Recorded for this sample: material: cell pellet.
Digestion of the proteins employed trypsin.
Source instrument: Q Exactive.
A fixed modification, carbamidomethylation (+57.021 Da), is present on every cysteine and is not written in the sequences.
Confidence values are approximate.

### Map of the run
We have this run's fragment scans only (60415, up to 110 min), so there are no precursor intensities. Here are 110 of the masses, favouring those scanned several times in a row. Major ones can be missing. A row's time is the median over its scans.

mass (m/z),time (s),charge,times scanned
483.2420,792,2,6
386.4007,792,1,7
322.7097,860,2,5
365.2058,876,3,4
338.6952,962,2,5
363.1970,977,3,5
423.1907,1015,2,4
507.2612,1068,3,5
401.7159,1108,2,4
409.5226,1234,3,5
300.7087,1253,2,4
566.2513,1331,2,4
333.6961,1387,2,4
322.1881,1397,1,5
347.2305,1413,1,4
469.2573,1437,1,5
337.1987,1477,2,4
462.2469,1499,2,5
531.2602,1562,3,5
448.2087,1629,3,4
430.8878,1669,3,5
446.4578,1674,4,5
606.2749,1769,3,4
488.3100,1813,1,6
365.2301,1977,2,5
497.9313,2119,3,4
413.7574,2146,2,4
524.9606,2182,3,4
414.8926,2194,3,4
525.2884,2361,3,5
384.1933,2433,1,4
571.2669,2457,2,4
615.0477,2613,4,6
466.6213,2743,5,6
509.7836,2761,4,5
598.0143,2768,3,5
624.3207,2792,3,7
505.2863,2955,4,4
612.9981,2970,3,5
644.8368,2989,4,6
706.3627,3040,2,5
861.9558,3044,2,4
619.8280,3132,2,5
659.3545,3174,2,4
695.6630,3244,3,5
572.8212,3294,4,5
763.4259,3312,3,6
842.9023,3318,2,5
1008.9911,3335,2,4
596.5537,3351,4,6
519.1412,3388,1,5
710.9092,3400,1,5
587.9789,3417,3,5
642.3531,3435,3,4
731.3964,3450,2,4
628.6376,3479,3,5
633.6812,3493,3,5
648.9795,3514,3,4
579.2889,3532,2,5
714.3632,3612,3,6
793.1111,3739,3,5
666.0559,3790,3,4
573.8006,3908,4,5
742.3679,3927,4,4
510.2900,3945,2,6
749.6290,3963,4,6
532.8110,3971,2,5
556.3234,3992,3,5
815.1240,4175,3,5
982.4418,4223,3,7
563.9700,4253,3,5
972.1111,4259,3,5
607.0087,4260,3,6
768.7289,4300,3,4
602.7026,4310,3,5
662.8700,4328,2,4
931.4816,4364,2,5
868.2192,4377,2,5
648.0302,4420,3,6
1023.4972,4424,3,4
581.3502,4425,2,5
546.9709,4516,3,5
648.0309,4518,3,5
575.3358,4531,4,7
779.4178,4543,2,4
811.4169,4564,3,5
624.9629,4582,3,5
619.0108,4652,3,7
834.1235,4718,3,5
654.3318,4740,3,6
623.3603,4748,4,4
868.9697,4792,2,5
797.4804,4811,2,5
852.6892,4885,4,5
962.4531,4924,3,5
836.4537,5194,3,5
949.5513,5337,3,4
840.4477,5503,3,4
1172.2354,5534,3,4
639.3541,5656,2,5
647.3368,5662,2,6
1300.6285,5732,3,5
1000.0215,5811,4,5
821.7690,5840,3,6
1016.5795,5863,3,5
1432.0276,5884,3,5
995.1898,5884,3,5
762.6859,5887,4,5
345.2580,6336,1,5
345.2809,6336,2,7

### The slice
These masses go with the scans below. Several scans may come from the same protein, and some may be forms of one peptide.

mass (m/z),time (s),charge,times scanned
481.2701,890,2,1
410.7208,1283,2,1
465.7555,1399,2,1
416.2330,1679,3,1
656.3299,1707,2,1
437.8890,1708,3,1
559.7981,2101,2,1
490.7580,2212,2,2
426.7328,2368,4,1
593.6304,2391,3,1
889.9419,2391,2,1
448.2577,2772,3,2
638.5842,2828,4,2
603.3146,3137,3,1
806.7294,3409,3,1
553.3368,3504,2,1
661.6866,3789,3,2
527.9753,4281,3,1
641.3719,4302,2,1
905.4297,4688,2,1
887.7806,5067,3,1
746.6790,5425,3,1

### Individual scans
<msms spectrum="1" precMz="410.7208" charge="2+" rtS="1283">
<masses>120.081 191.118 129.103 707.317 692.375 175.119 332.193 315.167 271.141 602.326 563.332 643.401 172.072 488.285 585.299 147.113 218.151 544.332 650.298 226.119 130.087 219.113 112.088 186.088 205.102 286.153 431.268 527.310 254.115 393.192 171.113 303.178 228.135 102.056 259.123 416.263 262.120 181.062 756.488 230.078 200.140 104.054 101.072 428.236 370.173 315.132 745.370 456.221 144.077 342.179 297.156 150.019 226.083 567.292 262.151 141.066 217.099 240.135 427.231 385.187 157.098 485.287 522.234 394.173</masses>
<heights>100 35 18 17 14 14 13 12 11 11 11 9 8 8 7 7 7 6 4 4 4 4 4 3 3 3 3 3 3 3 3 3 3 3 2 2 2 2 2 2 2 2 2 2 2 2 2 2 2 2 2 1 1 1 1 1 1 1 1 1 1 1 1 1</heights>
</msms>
Annotation:
y1	147.113
y2	218.151
y3	332.193
y4	431.268
y5	488.285
y6	602.326
b2	219.113
y1-H2O	129.103
y1-NH3	130.087
y2-H2O	200.140
y3-NH3	315.167
y6-NH3	585.299
a2	191.118
NG-CO internal	144.077
GV internal	157.098
NG internal	172.072
NA internal	186.088
FN internal	262.120
NGV internal	271.141
GVNA internal	342.179
imm F	120.081
Best match: AFNGVNAK
Match probability: 0.99
From: Leucine Rich Repeat protein (FUT82_15790, A0A0B7H2V0, Treponema phagedenis)
Probably co-isolated: LGGAEMSR (2+), giving b2 171.113, y1 175.119, b3 228.135, y2 262.151, y3 393.192, y4 522.234, y6 650.298, y7 707.317

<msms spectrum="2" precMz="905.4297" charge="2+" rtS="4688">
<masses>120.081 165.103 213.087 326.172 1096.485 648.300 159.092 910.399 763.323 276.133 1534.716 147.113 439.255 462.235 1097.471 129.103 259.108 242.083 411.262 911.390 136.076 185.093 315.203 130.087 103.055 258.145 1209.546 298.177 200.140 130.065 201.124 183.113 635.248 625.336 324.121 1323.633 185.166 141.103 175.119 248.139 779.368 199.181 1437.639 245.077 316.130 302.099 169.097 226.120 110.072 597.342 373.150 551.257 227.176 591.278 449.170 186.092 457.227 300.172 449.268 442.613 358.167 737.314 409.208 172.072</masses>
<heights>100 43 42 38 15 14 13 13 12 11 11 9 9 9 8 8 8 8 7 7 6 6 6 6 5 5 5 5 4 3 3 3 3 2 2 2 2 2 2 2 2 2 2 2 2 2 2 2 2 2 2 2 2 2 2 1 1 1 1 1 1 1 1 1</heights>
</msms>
Annotation:
y1	147.113
y3	462.235
y4	591.278
y5	648.300
y6	763.323
y7	910.399
y8	1096.485
y9	1209.546
b2	276.133
b12	1534.716
y1-H2O	129.103
y1-NH3	130.087
y2-H2O	258.145
b2-NH3	259.108
a2	248.139
PD-CO internal	185.093
LL-CO internal	199.181
PD internal	213.087
QP internal	226.120
LL internal	227.176
LW internal	300.172
DGE internal	302.099
EW internal	316.130
PDL internal	326.172
GEW internal	373.150
PDLL internal	439.255
FDGE internal	449.170
PDLLW internal	625.336
imm F	120.081
imm W	159.092
Best match: FQPDLLWFDGEWEK
Match probability: 0.99
From: alpha-L-fucosidase (FUT82_15445, A0AAE6M8P7, Treponema phagedenis)

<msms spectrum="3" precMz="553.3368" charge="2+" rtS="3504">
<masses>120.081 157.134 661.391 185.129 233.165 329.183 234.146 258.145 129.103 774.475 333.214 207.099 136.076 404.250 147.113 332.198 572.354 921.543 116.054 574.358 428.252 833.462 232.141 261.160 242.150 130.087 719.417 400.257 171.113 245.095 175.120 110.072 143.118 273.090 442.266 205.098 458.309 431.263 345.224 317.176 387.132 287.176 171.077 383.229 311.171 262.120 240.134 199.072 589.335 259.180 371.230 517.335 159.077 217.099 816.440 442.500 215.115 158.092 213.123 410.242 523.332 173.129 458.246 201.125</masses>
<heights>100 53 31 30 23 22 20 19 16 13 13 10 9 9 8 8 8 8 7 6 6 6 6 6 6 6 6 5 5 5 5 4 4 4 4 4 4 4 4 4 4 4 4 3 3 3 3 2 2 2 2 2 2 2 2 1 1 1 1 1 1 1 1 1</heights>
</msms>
Annotation:
y1	147.113
y2	234.146
y3	333.214
y4	404.250
y5	517.335
y6	574.358
y7	661.391
y8	774.475
y9	921.543
b2	185.129
b3	332.198
b6	589.335
y1-H2O	129.103
y1-NH3	130.087
a2	157.134
GL-CO internal	143.118
GL internal	171.113
LS-CO internal	173.129
LS internal	201.125
LF-CO internal	233.165
LSG-H2O internal	240.134
GLA internal	242.150
LSG internal	258.145
LF internal	261.160
SGLA internal	329.183
LSGL internal	371.230
imm F	120.081
Best match: ALFLSGLAVSK
Match probability: 0.99
From: YibE/F family protein (FUT82_02795, A0AAE6ITK1, Treponema phagedenis)

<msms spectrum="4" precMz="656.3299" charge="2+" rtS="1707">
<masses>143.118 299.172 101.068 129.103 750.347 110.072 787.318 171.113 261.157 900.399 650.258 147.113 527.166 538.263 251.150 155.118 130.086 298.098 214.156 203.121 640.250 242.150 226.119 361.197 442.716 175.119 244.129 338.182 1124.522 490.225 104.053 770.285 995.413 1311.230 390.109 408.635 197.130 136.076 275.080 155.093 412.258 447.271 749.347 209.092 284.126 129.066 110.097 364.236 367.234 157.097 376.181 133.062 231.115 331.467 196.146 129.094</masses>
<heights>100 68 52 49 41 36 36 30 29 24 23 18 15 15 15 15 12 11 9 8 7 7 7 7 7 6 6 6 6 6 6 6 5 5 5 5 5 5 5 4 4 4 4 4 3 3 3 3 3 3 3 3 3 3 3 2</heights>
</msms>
Annotation:
y1	147.113
y2	261.157
y3	376.181
y4	490.225
y5	650.258
y6	787.318
y7	900.399
b2	171.113
b3	299.172
b4	412.258
y1-H2O	129.103
y1-NH3	130.086
y2-NH3	244.129
y6-NH3	770.285
y9-NH3	1124.522
a2	143.118
IQ-CO internal	214.156
IQ internal	242.150
LH internal	251.150
CN internal	275.080
HC internal	298.098
ILH internal	364.236
CND internal	390.109
HCND internal	527.166
imm H	110.072
Best match: GIQILHCNDNK
Match probability: 0.99
From: Leucine Rich Repeat protein (FUT82_15790, A0A0B7H2V0, Treponema phagedenis)

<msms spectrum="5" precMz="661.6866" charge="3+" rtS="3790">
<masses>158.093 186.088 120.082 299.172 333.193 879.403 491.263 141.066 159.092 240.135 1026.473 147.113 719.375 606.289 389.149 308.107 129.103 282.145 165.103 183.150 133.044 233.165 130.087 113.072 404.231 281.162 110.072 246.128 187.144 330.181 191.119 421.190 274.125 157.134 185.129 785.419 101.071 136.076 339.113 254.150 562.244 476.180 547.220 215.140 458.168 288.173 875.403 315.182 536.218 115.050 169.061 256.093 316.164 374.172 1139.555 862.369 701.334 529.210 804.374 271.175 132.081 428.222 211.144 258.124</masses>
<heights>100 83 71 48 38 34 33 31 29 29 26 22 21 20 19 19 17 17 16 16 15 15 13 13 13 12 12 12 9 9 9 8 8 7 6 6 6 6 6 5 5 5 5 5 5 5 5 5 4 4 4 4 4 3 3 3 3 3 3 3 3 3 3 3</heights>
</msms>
Annotation:
y1	147.113
y4	428.222
y7	701.334
y9	875.403
b2	211.144
b7	785.419
y1-H2O	129.103
y1-NH3	130.087
a2	183.150
imm H	110.072
imm F	120.082
Best match: IPFELANLPISSAAMSGHK
Match probability: 0.90
From: Aminotransferase, class V (FUT82_01050, A0A0B7GYU1, Treponema phagedenis)

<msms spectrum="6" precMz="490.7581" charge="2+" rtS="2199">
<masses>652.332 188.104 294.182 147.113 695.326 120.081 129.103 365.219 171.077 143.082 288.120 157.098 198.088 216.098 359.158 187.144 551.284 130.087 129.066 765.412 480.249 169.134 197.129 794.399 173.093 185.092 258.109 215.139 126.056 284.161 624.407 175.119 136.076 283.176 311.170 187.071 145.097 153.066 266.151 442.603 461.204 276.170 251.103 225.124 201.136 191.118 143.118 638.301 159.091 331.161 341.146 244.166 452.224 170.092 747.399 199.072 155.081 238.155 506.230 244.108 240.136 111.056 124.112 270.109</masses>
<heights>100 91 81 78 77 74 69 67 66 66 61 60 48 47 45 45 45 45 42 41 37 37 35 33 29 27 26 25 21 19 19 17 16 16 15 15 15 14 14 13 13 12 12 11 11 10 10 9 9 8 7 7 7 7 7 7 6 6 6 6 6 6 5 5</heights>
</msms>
Annotation:
y1	147.113
y2	294.182
y3	365.219
y4	480.249
y5	551.284
y6	652.332
y7	765.412
b2	216.098
y1-H2O	129.103
y1-NH3	130.087
y2-H2O	276.170
y7-H2O	747.399
b2-H2O	198.088
b2-NH3	199.072
b3-H2O	311.170
a2	188.104
TA-CO internal	145.097
TA-H2O internal	155.081
TA internal	173.093
AD internal	187.071
TL-CO internal	187.144
TL-H2O internal	197.129
TL internal	215.139
ADA internal	258.109
TAD-H2O internal	270.109
TAD internal	288.120
TADA internal	359.158
imm F	120.081
Best match: NTLTADAFK
Match probability: 0.99
From: Leucine Rich Repeat protein (FUT82_15790, A0A0B7H2V0, Treponema phagedenis)
Probably co-isolated: SPVGWYNR (2+), giving y1 175.119, b2 185.092, b3 284.161, y3 452.224, y5 695.326, y6 794.399

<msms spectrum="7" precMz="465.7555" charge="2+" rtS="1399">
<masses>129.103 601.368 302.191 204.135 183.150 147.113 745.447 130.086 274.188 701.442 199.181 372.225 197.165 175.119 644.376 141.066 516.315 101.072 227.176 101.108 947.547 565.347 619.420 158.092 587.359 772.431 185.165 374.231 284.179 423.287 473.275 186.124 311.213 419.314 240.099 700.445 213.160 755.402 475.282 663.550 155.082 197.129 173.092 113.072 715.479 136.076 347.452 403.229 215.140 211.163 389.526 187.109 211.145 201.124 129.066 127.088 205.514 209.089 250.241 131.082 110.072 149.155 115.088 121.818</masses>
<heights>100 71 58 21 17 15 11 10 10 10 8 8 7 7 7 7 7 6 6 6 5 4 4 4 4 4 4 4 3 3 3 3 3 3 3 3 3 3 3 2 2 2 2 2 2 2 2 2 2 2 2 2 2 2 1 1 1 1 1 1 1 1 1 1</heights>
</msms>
Annotation:
y1	175.119
y2	274.188
y3	403.229
y4	516.315
y5	644.376
y6	772.431
y1-NH3	158.092
y6-NH3	755.402
b2-H2O	141.066
a2	131.082
imm Q	101.072
Best match: GTQQLEVR
Match probability: 0.90
From: YibE/F family protein (FUT82_02795, A0AAE6ITK1, Treponema phagedenis)

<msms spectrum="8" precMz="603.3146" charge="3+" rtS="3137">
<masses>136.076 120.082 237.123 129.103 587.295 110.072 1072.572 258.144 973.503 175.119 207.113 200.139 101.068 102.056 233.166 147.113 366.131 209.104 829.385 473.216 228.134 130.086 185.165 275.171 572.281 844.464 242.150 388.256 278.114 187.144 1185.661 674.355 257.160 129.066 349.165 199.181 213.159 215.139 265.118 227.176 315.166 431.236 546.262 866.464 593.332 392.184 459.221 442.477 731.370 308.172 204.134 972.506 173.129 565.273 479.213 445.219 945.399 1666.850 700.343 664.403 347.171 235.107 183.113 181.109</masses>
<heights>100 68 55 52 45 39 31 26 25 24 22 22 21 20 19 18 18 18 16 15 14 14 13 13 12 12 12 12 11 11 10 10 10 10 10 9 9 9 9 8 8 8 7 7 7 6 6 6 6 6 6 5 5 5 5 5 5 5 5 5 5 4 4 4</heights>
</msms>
Annotation:
y1	147.113
y2	275.171
y3	388.256
y5	664.403
y7	866.464
b2	265.118
b4	473.216
b5	572.281
b6	700.343
b7	829.385
y1-H2O	129.103
y1-NH3	130.086
y2-H2O	257.160
y2-NH3	258.144
a2	237.123
a4	445.219
AHV internal	308.172
SDY internal	366.131
DYL internal	392.184
LSDY internal	479.213
imm E	102.056
imm H	110.072
imm Y	136.076
Best match: TYAHVQELSDYLIQK
Match probability: 0.99
From: Aminotransferase, class V (FUT82_01050, A0A0B7GYU1, Treponema phagedenis)

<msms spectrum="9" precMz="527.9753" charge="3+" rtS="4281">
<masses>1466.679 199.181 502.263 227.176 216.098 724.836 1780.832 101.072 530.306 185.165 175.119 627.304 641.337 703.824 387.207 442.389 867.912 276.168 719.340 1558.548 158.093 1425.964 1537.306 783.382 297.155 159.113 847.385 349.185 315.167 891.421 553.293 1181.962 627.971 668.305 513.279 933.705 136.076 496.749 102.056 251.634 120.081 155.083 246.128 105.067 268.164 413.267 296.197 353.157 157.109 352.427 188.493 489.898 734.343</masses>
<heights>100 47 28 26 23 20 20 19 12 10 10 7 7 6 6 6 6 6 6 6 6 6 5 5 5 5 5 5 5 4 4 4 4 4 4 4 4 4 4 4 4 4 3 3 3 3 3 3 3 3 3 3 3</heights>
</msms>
Annotation:
y1	175.119
y2	276.168
y4	502.263
y4(2+)	251.634
b2	227.176
b3	387.207
y1-H2O	157.109
y1-NH3	158.093
a2	199.181
IPG internal	268.164
imm E	102.056
Best match: LLCIPGISIIPETR
Match probability: 0.90
From: Aminotransferase, class V (FUT82_01050, A0A0B7GYU1, Treponema phagedenis)

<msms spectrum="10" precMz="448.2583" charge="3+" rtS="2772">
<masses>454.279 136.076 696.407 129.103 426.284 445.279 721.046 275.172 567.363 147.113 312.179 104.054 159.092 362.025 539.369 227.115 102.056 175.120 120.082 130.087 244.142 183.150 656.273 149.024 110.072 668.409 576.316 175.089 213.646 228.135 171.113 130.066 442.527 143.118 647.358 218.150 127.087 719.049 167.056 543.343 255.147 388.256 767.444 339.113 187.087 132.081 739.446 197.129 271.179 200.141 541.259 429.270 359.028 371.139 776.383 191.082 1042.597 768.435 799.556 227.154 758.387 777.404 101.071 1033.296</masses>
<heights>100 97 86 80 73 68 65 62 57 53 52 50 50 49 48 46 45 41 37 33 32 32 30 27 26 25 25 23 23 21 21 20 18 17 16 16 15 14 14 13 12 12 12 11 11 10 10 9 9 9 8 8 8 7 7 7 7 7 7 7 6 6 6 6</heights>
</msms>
Annotation:
y1	147.113
y2	218.150
y3	275.172
y4	388.256
y5	445.279
y6	576.316
y7	647.358
b2	244.142
b4	454.279
b5	567.363
b6	696.407
b7	767.444
y1-H2O	129.103
y1-NH3	130.087
y2-H2O	200.141
y8-H2O	758.387
b2-NH3	227.115
a4	426.284
a5	539.369
a6	668.409
a7	739.446
GIG internal	228.135
imm E	102.056
imm M	104.054
Best match: SRPILEAMGIGAK
Match probability: 0.99
From: Aminotransferase, class V (FUT82_01050, A0A0B7GYU1, Treponema phagedenis)

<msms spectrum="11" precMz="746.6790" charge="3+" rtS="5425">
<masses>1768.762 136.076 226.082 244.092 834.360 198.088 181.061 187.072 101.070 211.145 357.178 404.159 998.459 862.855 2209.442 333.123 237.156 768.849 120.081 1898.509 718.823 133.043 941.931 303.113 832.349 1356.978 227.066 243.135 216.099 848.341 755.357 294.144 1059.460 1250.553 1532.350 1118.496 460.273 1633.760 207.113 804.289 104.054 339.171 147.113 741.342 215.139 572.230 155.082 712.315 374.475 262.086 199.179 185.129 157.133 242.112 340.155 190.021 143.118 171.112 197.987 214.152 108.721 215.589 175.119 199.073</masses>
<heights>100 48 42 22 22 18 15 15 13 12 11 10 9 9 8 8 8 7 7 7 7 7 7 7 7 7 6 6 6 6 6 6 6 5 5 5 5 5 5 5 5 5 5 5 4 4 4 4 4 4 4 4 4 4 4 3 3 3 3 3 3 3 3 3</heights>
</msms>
Annotation: no ion series assigned
Best match: unassigned

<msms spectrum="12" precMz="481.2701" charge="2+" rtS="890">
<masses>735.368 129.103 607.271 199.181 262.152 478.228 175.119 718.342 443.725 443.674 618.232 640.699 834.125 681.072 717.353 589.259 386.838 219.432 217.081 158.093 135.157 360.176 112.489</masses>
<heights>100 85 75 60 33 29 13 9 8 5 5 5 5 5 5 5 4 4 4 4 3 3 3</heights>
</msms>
Annotation:
y1	175.119
y2	262.152
y4	478.228
y5	607.271
y6	735.368
y1-NH3	158.093
y5-H2O	589.259
y6-H2O	717.353
y6-NH3	718.342
a2	199.181
Best match: LIKESESR
Match probability: 0.95
From: alpha-L-fucosidase (FUT82_15445, A0AAE6M8P7, Treponema phagedenis)

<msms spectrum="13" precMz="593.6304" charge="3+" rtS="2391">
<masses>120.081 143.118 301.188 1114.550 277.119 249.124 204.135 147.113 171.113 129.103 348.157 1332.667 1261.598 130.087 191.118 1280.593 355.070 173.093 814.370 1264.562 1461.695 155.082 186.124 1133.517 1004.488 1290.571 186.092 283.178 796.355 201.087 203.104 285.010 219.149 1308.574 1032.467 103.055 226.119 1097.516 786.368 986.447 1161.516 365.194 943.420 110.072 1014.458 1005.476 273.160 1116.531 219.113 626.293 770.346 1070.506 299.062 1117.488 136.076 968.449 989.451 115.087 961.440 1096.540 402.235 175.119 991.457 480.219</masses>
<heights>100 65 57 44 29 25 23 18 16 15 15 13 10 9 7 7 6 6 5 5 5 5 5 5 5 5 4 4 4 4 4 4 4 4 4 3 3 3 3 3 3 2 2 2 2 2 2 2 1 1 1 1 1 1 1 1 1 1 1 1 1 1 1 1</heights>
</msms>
Annotation:
y1	147.113
y2	204.135
y3	301.188
y4	402.235
y10	1114.550
y12	1332.667
y13	1461.695
b2	171.113
y1-H2O	129.103
y1-NH3	130.087
y2-H2O	186.124
y3-H2O	283.178
y10-H2O	1096.540
y10-NH3	1097.516
a2	143.118
PG internal	155.082
EA-CO internal	173.093
AF-CO internal	191.118
EA internal	201.087
AF internal	219.113
PQ internal	226.119
FE-CO internal	249.124
FE internal	277.119
FEA internal	348.157
PQRDE internal	626.293
imm F	120.081
Best match: AVFEAFPQRDESTPGK
Match probability: 0.99
From: Leucine Rich Repeat protein (FUT82_15790, A0A0B7H2V0, Treponema phagedenis)

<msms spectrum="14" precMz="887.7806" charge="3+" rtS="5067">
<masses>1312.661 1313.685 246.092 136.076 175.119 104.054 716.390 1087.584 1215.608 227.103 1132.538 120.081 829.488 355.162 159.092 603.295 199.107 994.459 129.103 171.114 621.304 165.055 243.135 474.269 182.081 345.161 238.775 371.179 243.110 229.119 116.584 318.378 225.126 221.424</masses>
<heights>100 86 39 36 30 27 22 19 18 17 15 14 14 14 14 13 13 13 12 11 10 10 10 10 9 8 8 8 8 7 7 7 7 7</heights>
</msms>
Annotation:
y1	175.119
y4	474.269
y6	716.390
y7	829.488
y10	1215.608
y11	1312.661
b2	246.092
b3	345.161
b5	621.304
y4-NH3(2+)	229.119
b5-H2O	603.295
AV internal	171.114
PE-CO internal	199.107
EI-H2O internal	225.126
PE internal	227.103
EI internal	243.135
PEQ internal	355.162
imm M	104.054
imm Y	136.076
imm W	159.092
Best match: MNVYLDWAATAIPEQEIIEEAVR
Match probability: 0.90
From: Aminotransferase, class V (FUT82_01050, A0A0B7GYU1, Treponema phagedenis)

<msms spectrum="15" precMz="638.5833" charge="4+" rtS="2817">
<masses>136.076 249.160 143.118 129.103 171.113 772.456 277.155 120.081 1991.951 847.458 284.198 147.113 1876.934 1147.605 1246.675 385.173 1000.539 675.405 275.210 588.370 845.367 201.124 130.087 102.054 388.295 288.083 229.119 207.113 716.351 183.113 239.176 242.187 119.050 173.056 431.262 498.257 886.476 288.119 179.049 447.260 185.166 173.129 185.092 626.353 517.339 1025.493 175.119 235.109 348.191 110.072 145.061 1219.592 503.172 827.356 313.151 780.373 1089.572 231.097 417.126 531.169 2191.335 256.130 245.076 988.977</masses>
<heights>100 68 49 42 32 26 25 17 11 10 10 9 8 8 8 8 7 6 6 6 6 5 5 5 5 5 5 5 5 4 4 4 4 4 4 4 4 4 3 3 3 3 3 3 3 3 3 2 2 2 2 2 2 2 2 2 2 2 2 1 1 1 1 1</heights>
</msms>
Annotation:
y1	147.113
y2	275.210
y3	388.295
y4	517.339
y5	588.370
y6	675.405
y7	772.456
y9	1000.539
y10	1147.605
y11	1246.675
y18	1991.951
b2	171.113
b3	284.198
b4	447.260
b17	1876.934
y1-H2O	129.103
y1-NH3	130.087
a2	143.118
DG-CO internal	145.061
DG internal	173.056
PS internal	185.092
LD-CO internal	201.124
LD internal	229.119
LK internal	242.187
DE internal	245.076
IY-CO internal	249.160
PSA internal	256.130
IY internal	277.155
DGD internal	288.083
SAE internal	288.119
PSAE internal	385.173
DGDE internal	417.126
PSAEL internal	498.257
PSAELK internal	626.353
imm E	102.054
imm F	120.081
imm Y	136.076
Best match: AVIYLDGDENSKVFNNPSAELKK
Match probability: 0.99
From: Leucine Rich Repeat protein (FUT82_15790, A0A0B7H2V0, Treponema phagedenis)

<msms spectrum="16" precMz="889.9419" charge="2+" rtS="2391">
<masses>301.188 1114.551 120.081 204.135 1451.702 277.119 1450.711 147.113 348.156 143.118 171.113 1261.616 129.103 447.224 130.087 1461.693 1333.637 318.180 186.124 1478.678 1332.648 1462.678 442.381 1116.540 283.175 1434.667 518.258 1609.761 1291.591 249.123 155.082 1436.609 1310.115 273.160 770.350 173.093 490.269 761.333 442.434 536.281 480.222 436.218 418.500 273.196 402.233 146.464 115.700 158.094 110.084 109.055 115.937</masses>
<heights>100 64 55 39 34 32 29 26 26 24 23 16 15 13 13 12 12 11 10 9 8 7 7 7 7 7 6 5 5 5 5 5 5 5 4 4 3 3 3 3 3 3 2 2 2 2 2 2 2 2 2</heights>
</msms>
Same neutral mass as scan 13, at another charge and at about the same time. Recurring here: scan 13's b2, y1, y2, y3, y4, y10, y12 and y13.
Annotation:
y1	147.113
y2	204.135
y3	301.188
y4	402.233
y10	1114.551
y11	1261.616
y12	1332.648
y13	1461.693
b2	171.113
b3	318.180
b4	447.224
b5	518.258
b13	1478.678
y1-H2O	129.103
y1-NH3	130.087
y2-H2O	186.124
y3-H2O	283.175
y8-H2O(2+)	436.218
a2	143.118
a5	490.269
PG internal	155.082
FE-CO internal	249.123
FE internal	277.119
FEA internal	348.156
imm F	120.081
Best match: AVFEAFPQRDESTPGK
Match probability: 0.99
From: Leucine Rich Repeat protein (FUT82_15790, A0A0B7H2V0, Treponema phagedenis)

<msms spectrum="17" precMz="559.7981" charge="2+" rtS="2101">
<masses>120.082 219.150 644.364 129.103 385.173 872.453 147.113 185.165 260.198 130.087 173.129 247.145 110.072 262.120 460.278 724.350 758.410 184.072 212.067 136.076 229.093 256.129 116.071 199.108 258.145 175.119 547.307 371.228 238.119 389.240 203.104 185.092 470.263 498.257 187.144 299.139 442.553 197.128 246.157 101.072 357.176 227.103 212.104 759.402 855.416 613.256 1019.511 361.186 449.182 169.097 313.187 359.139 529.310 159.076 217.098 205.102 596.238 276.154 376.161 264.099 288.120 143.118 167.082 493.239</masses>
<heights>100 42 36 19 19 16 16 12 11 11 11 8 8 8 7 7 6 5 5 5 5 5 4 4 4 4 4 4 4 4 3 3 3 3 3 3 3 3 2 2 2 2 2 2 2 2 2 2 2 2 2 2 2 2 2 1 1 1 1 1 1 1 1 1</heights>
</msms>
Annotation:
y1	147.113
y2	260.198
y3	389.240
y4	460.278
y5	547.307
y6	644.364
y7	758.410
y8	872.453
y9	1019.511
b2	247.145
b3	361.186
y1-H2O	129.103
y1-NH3	130.087
y3-H2O	371.228
y8-NH3	855.416
a2	219.150
SA internal	159.076
PS-H2O internal	167.082
PS internal	185.092
NP internal	212.104
NN internal	229.093
PSA-H2O internal	238.119
PSA internal	256.129
FN internal	262.120
SAE internal	288.120
FNN internal	376.161
PSAE internal	385.173
PSAEL internal	498.257
imm F	120.082
Best match: VFNNPSAELK
Match probability: 0.99
From: Leucine Rich Repeat protein (FUT82_15790, A0A0B7H2V0, Treponema phagedenis)

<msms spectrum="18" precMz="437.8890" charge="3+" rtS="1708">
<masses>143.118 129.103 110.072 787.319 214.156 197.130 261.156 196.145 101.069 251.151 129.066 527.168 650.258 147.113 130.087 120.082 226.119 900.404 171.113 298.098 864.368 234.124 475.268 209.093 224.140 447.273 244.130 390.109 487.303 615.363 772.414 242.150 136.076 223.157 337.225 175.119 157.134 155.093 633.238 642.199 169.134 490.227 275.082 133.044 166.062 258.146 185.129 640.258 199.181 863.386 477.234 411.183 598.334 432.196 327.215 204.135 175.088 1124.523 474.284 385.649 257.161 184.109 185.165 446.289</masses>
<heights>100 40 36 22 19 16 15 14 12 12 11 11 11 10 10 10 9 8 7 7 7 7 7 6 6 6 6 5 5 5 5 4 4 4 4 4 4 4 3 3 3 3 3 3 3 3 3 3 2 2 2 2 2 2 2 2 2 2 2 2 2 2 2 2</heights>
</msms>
The same neutral mass as scan 4, at another charge and at about the same time. The peaks in common include scan 4's b2, y1, y2, y4, y5, y6 and y7.
Annotation:
y1	147.113
y2	261.156
y4	490.227
y5	650.258
y6	787.319
y7	900.404
b2	171.113
y1-H2O	129.103
y1-NH3	130.087
y2-NH3	244.130
y5-NH3	633.238
y6-NH3(2+)	385.649
y9-NH3	1124.523
a2	143.118
IQ-CO internal	214.156
LH-CO internal	223.157
IQ internal	242.150
LH internal	251.151
CN internal	275.082
HC internal	298.098
CND internal	390.109
LHC internal	411.183
HCND internal	527.168
imm H	110.072
imm C(cam)	133.044
Best match: GIQILHCNDNK
Match probability: 0.99
From: Leucine Rich Repeat protein (FUT82_15790, A0A0B7H2V0, Treponema phagedenis)

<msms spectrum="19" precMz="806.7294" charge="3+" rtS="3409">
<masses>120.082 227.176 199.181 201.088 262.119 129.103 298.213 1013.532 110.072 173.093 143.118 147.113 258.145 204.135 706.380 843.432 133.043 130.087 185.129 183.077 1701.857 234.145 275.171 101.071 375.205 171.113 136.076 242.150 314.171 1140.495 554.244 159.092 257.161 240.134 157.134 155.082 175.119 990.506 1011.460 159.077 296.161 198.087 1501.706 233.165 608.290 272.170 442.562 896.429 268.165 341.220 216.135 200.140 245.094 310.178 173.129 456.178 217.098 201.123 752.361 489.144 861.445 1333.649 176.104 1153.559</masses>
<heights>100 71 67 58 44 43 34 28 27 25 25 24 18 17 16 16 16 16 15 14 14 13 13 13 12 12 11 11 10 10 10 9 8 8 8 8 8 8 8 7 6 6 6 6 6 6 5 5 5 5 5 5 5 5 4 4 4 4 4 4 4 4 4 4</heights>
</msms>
Annotation:
y1	147.113
y2	234.145
y7	706.380
y8	843.432
y9	990.506
y10	1153.559
y13	1501.706
b2	201.088
b3	314.171
y1-H2O	129.103
y1-NH3	130.087
y2-H2O	216.135
b2-H2O	183.077
b3-H2O	296.161
a2	173.093
AGI internal	242.150
imm Q	101.071
imm H	110.072
imm F	120.082
imm Y	136.076
Best match: EAIFGTGAGIGYQYFHGQSTVSK
Match probability: 0.90
From: alpha-L-fucosidase (FUT82_15445, A0AAE6M8P7, Treponema phagedenis)

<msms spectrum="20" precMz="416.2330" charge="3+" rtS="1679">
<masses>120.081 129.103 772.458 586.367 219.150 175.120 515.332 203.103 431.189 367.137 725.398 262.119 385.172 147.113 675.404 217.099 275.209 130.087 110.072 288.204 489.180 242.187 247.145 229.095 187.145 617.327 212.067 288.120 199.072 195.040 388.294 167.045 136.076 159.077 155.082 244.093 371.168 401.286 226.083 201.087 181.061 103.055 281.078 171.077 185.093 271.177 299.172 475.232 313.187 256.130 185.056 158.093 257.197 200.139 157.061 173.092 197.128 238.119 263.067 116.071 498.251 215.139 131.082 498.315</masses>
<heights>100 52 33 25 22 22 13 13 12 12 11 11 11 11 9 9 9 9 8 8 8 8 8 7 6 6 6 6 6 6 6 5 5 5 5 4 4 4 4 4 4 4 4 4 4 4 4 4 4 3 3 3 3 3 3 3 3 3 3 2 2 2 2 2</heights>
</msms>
Compared with scan 17, this peptide measures about 128.10 Da heavier. Shared peaks include that scan's b2 and y1. Shifted by that mass: scan 17's y2 to 388.294 (y3 here), y5 to 675.404 (y6 here), y6 to 772.458 (y7 here).
Annotation:
y1	147.113
y2	275.209
y3	388.294
y6	675.404
y7	772.458
b2	247.145
b4	475.232
y1-H2O	129.103
y1-NH3	130.087
y2-H2O	257.197
a2	219.150
PSA-H2O internal	238.119
PSA internal	256.130
SAE internal	288.120
PSAE internal	385.172
imm F	120.081
Best match: VFNNPSAELKK
Match probability: 0.99
From: Leucine Rich Repeat protein (FUT82_15790, A0A0B7H2V0, Treponema phagedenis)

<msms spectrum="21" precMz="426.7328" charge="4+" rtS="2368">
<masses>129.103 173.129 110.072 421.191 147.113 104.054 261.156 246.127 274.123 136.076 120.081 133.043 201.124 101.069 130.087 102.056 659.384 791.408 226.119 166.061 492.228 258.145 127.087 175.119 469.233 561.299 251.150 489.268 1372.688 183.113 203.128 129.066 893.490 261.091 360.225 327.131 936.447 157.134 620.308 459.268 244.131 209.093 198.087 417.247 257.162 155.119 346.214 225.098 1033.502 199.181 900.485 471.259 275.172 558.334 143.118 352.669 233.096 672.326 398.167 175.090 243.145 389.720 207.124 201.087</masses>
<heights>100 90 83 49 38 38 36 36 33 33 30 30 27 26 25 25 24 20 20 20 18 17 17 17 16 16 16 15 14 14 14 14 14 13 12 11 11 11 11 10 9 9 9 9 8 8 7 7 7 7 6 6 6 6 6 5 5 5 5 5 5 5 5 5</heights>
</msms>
Annotation:
y1	175.119
y4	459.268
y5	558.334
y6	659.384
y8	893.490
b2	201.124
y7-H2O(2+)	389.720
y12-H2O	1372.688
b2-H2O	183.113
a2	173.129
imm H	110.072
imm C(cam)	133.043
Best match: SLIHSICPHTVINGR
Match probability: 0.90
From: alpha-L-fucosidase (FUT82_15445, A0AAE6M8P7, Treponema phagedenis)

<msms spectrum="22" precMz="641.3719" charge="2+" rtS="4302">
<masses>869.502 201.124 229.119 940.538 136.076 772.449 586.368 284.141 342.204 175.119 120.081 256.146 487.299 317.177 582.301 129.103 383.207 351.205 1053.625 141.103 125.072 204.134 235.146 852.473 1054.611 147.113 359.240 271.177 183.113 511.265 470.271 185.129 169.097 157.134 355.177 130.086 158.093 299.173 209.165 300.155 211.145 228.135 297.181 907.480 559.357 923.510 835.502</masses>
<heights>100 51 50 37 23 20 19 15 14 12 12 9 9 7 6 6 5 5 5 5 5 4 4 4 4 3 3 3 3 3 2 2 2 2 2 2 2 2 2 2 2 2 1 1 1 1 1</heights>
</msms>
Annotation:
y1	175.119
y3	359.240
y4	487.299
y5	586.368
y6	772.449
y7	869.502
y8	940.538
y9	1053.625
b2	229.119
b3	342.204
y1-NH3	158.093
y2-NH3	271.177
y4-NH3	470.271
y7-NH3	852.473
a2	201.124
AP-CO internal	141.103
IA-CO internal	157.134
AP internal	169.097
IA internal	185.129
VQ internal	228.135
PW-CO internal	256.146
PW internal	284.141
VQA internal	299.173
APW internal	355.177
PWV internal	383.207
PWVQ internal	511.265
PWVQA internal	582.301
Best match: DLIAPWVQAIR
Match probability: 0.99
From: alpha-L-fucosidase (FUT82_15445, A0AAE6M8P7, Treponema phagedenis)

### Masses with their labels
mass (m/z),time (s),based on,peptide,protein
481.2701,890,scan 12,LIKESESR,alpha-L-fucosidase (A0AAE6M8P7)
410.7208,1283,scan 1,AFNGVNAK,Leucine Rich Repeat protein (A0A0B7H2V0)
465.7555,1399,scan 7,GTQQLEVR,YibE/F family protein (A0AAE6ITK1)
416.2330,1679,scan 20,VFNNPSAELKK,Leucine Rich Repeat protein (A0A0B7H2V0)
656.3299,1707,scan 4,GIQILHCNDNK,Leucine Rich Repeat protein (A0A0B7H2V0)
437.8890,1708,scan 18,GIQILHCNDNK,Leucine Rich Repeat protein (A0A0B7H2V0)
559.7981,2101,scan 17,VFNNPSAELK,Leucine Rich Repeat protein (A0A0B7H2V0)
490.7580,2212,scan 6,NTLTADAFK,Leucine Rich Repeat protein (A0A0B7H2V0)
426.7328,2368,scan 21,SLIHSICPHTVINGR,alpha-L-fucosidase (A0AAE6M8P7)
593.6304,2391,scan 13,AVFEAFPQRDESTPGK,Leucine Rich Repeat protein (A0A0B7H2V0)
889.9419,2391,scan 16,AVFEAFPQRDESTPGK,Leucine Rich Repeat protein (A0A0B7H2V0)
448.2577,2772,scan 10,SRPILEAMGIGAK,"Aminotransferase, class V (A0A0B7GYU1)"
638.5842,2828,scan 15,AVIYLDGDENSKVFNNPSAELKK,Leucine Rich Repeat protein (A0A0B7H2V0)
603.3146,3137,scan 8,TYAHVQELSDYLIQK,"Aminotransferase, class V (A0A0B7GYU1)"
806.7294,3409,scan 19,EAIFGTGAGIGYQYFHGQSTVSK,alpha-L-fucosidase (A0AAE6M8P7)
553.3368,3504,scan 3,ALFLSGLAVSK,YibE/F family protein (A0AAE6ITK1)
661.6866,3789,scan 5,IPFELANLPISSAAMSGHK,"Aminotransferase, class V (A0A0B7GYU1)"
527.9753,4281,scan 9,LLCIPGISIIPETR,"Aminotransferase, class V (A0A0B7GYU1)"
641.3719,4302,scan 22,DLIAPWVQAIR,alpha-L-fucosidase (A0AAE6M8P7)
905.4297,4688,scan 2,FQPDLLWFDGEWEK,alpha-L-fucosidase (A0AAE6M8P7)
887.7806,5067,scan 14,MNVYLDWAATAIPEQEIIEEAVR,"Aminotransferase, class V (A0A0B7GYU1)"
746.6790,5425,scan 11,no label,-

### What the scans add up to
- Scans 1, 4, 6, 13, 15, 16, 17, 18 and 20: 7 peptides of Leucine Rich Repeat protein (FUT82_15790, A0A0B7H2V0, Treponema phagedenis). These scans cover residues 105-115 and 219-274 of its 295 residues.
- Scans 2, 12, 19, 21 and 22: 5 peptides of alpha-L-fucosidase (FUT82_15445, A0AAE6M8P7, Treponema phagedenis). These scans cover residues 68-75, 108-118, 192-205, 217-231 and 325-347 of its 430 residues.
- Scans 3 and 7: 2 peptides of YibE/F family protein (FUT82_02795, A0AAE6ITK1, Treponema phagedenis). These scans cover residues 66-73 and 291-301 of its 380 residues.
- Scans 5, 8, 9, 10 and 14: 5 peptides of Aminotransferase, class V (FUT82_01050, A0A0B7GYU1, Treponema phagedenis). These scans cover residues 1-23, 186-204, 260-288 and 335-347 of its 380 residues.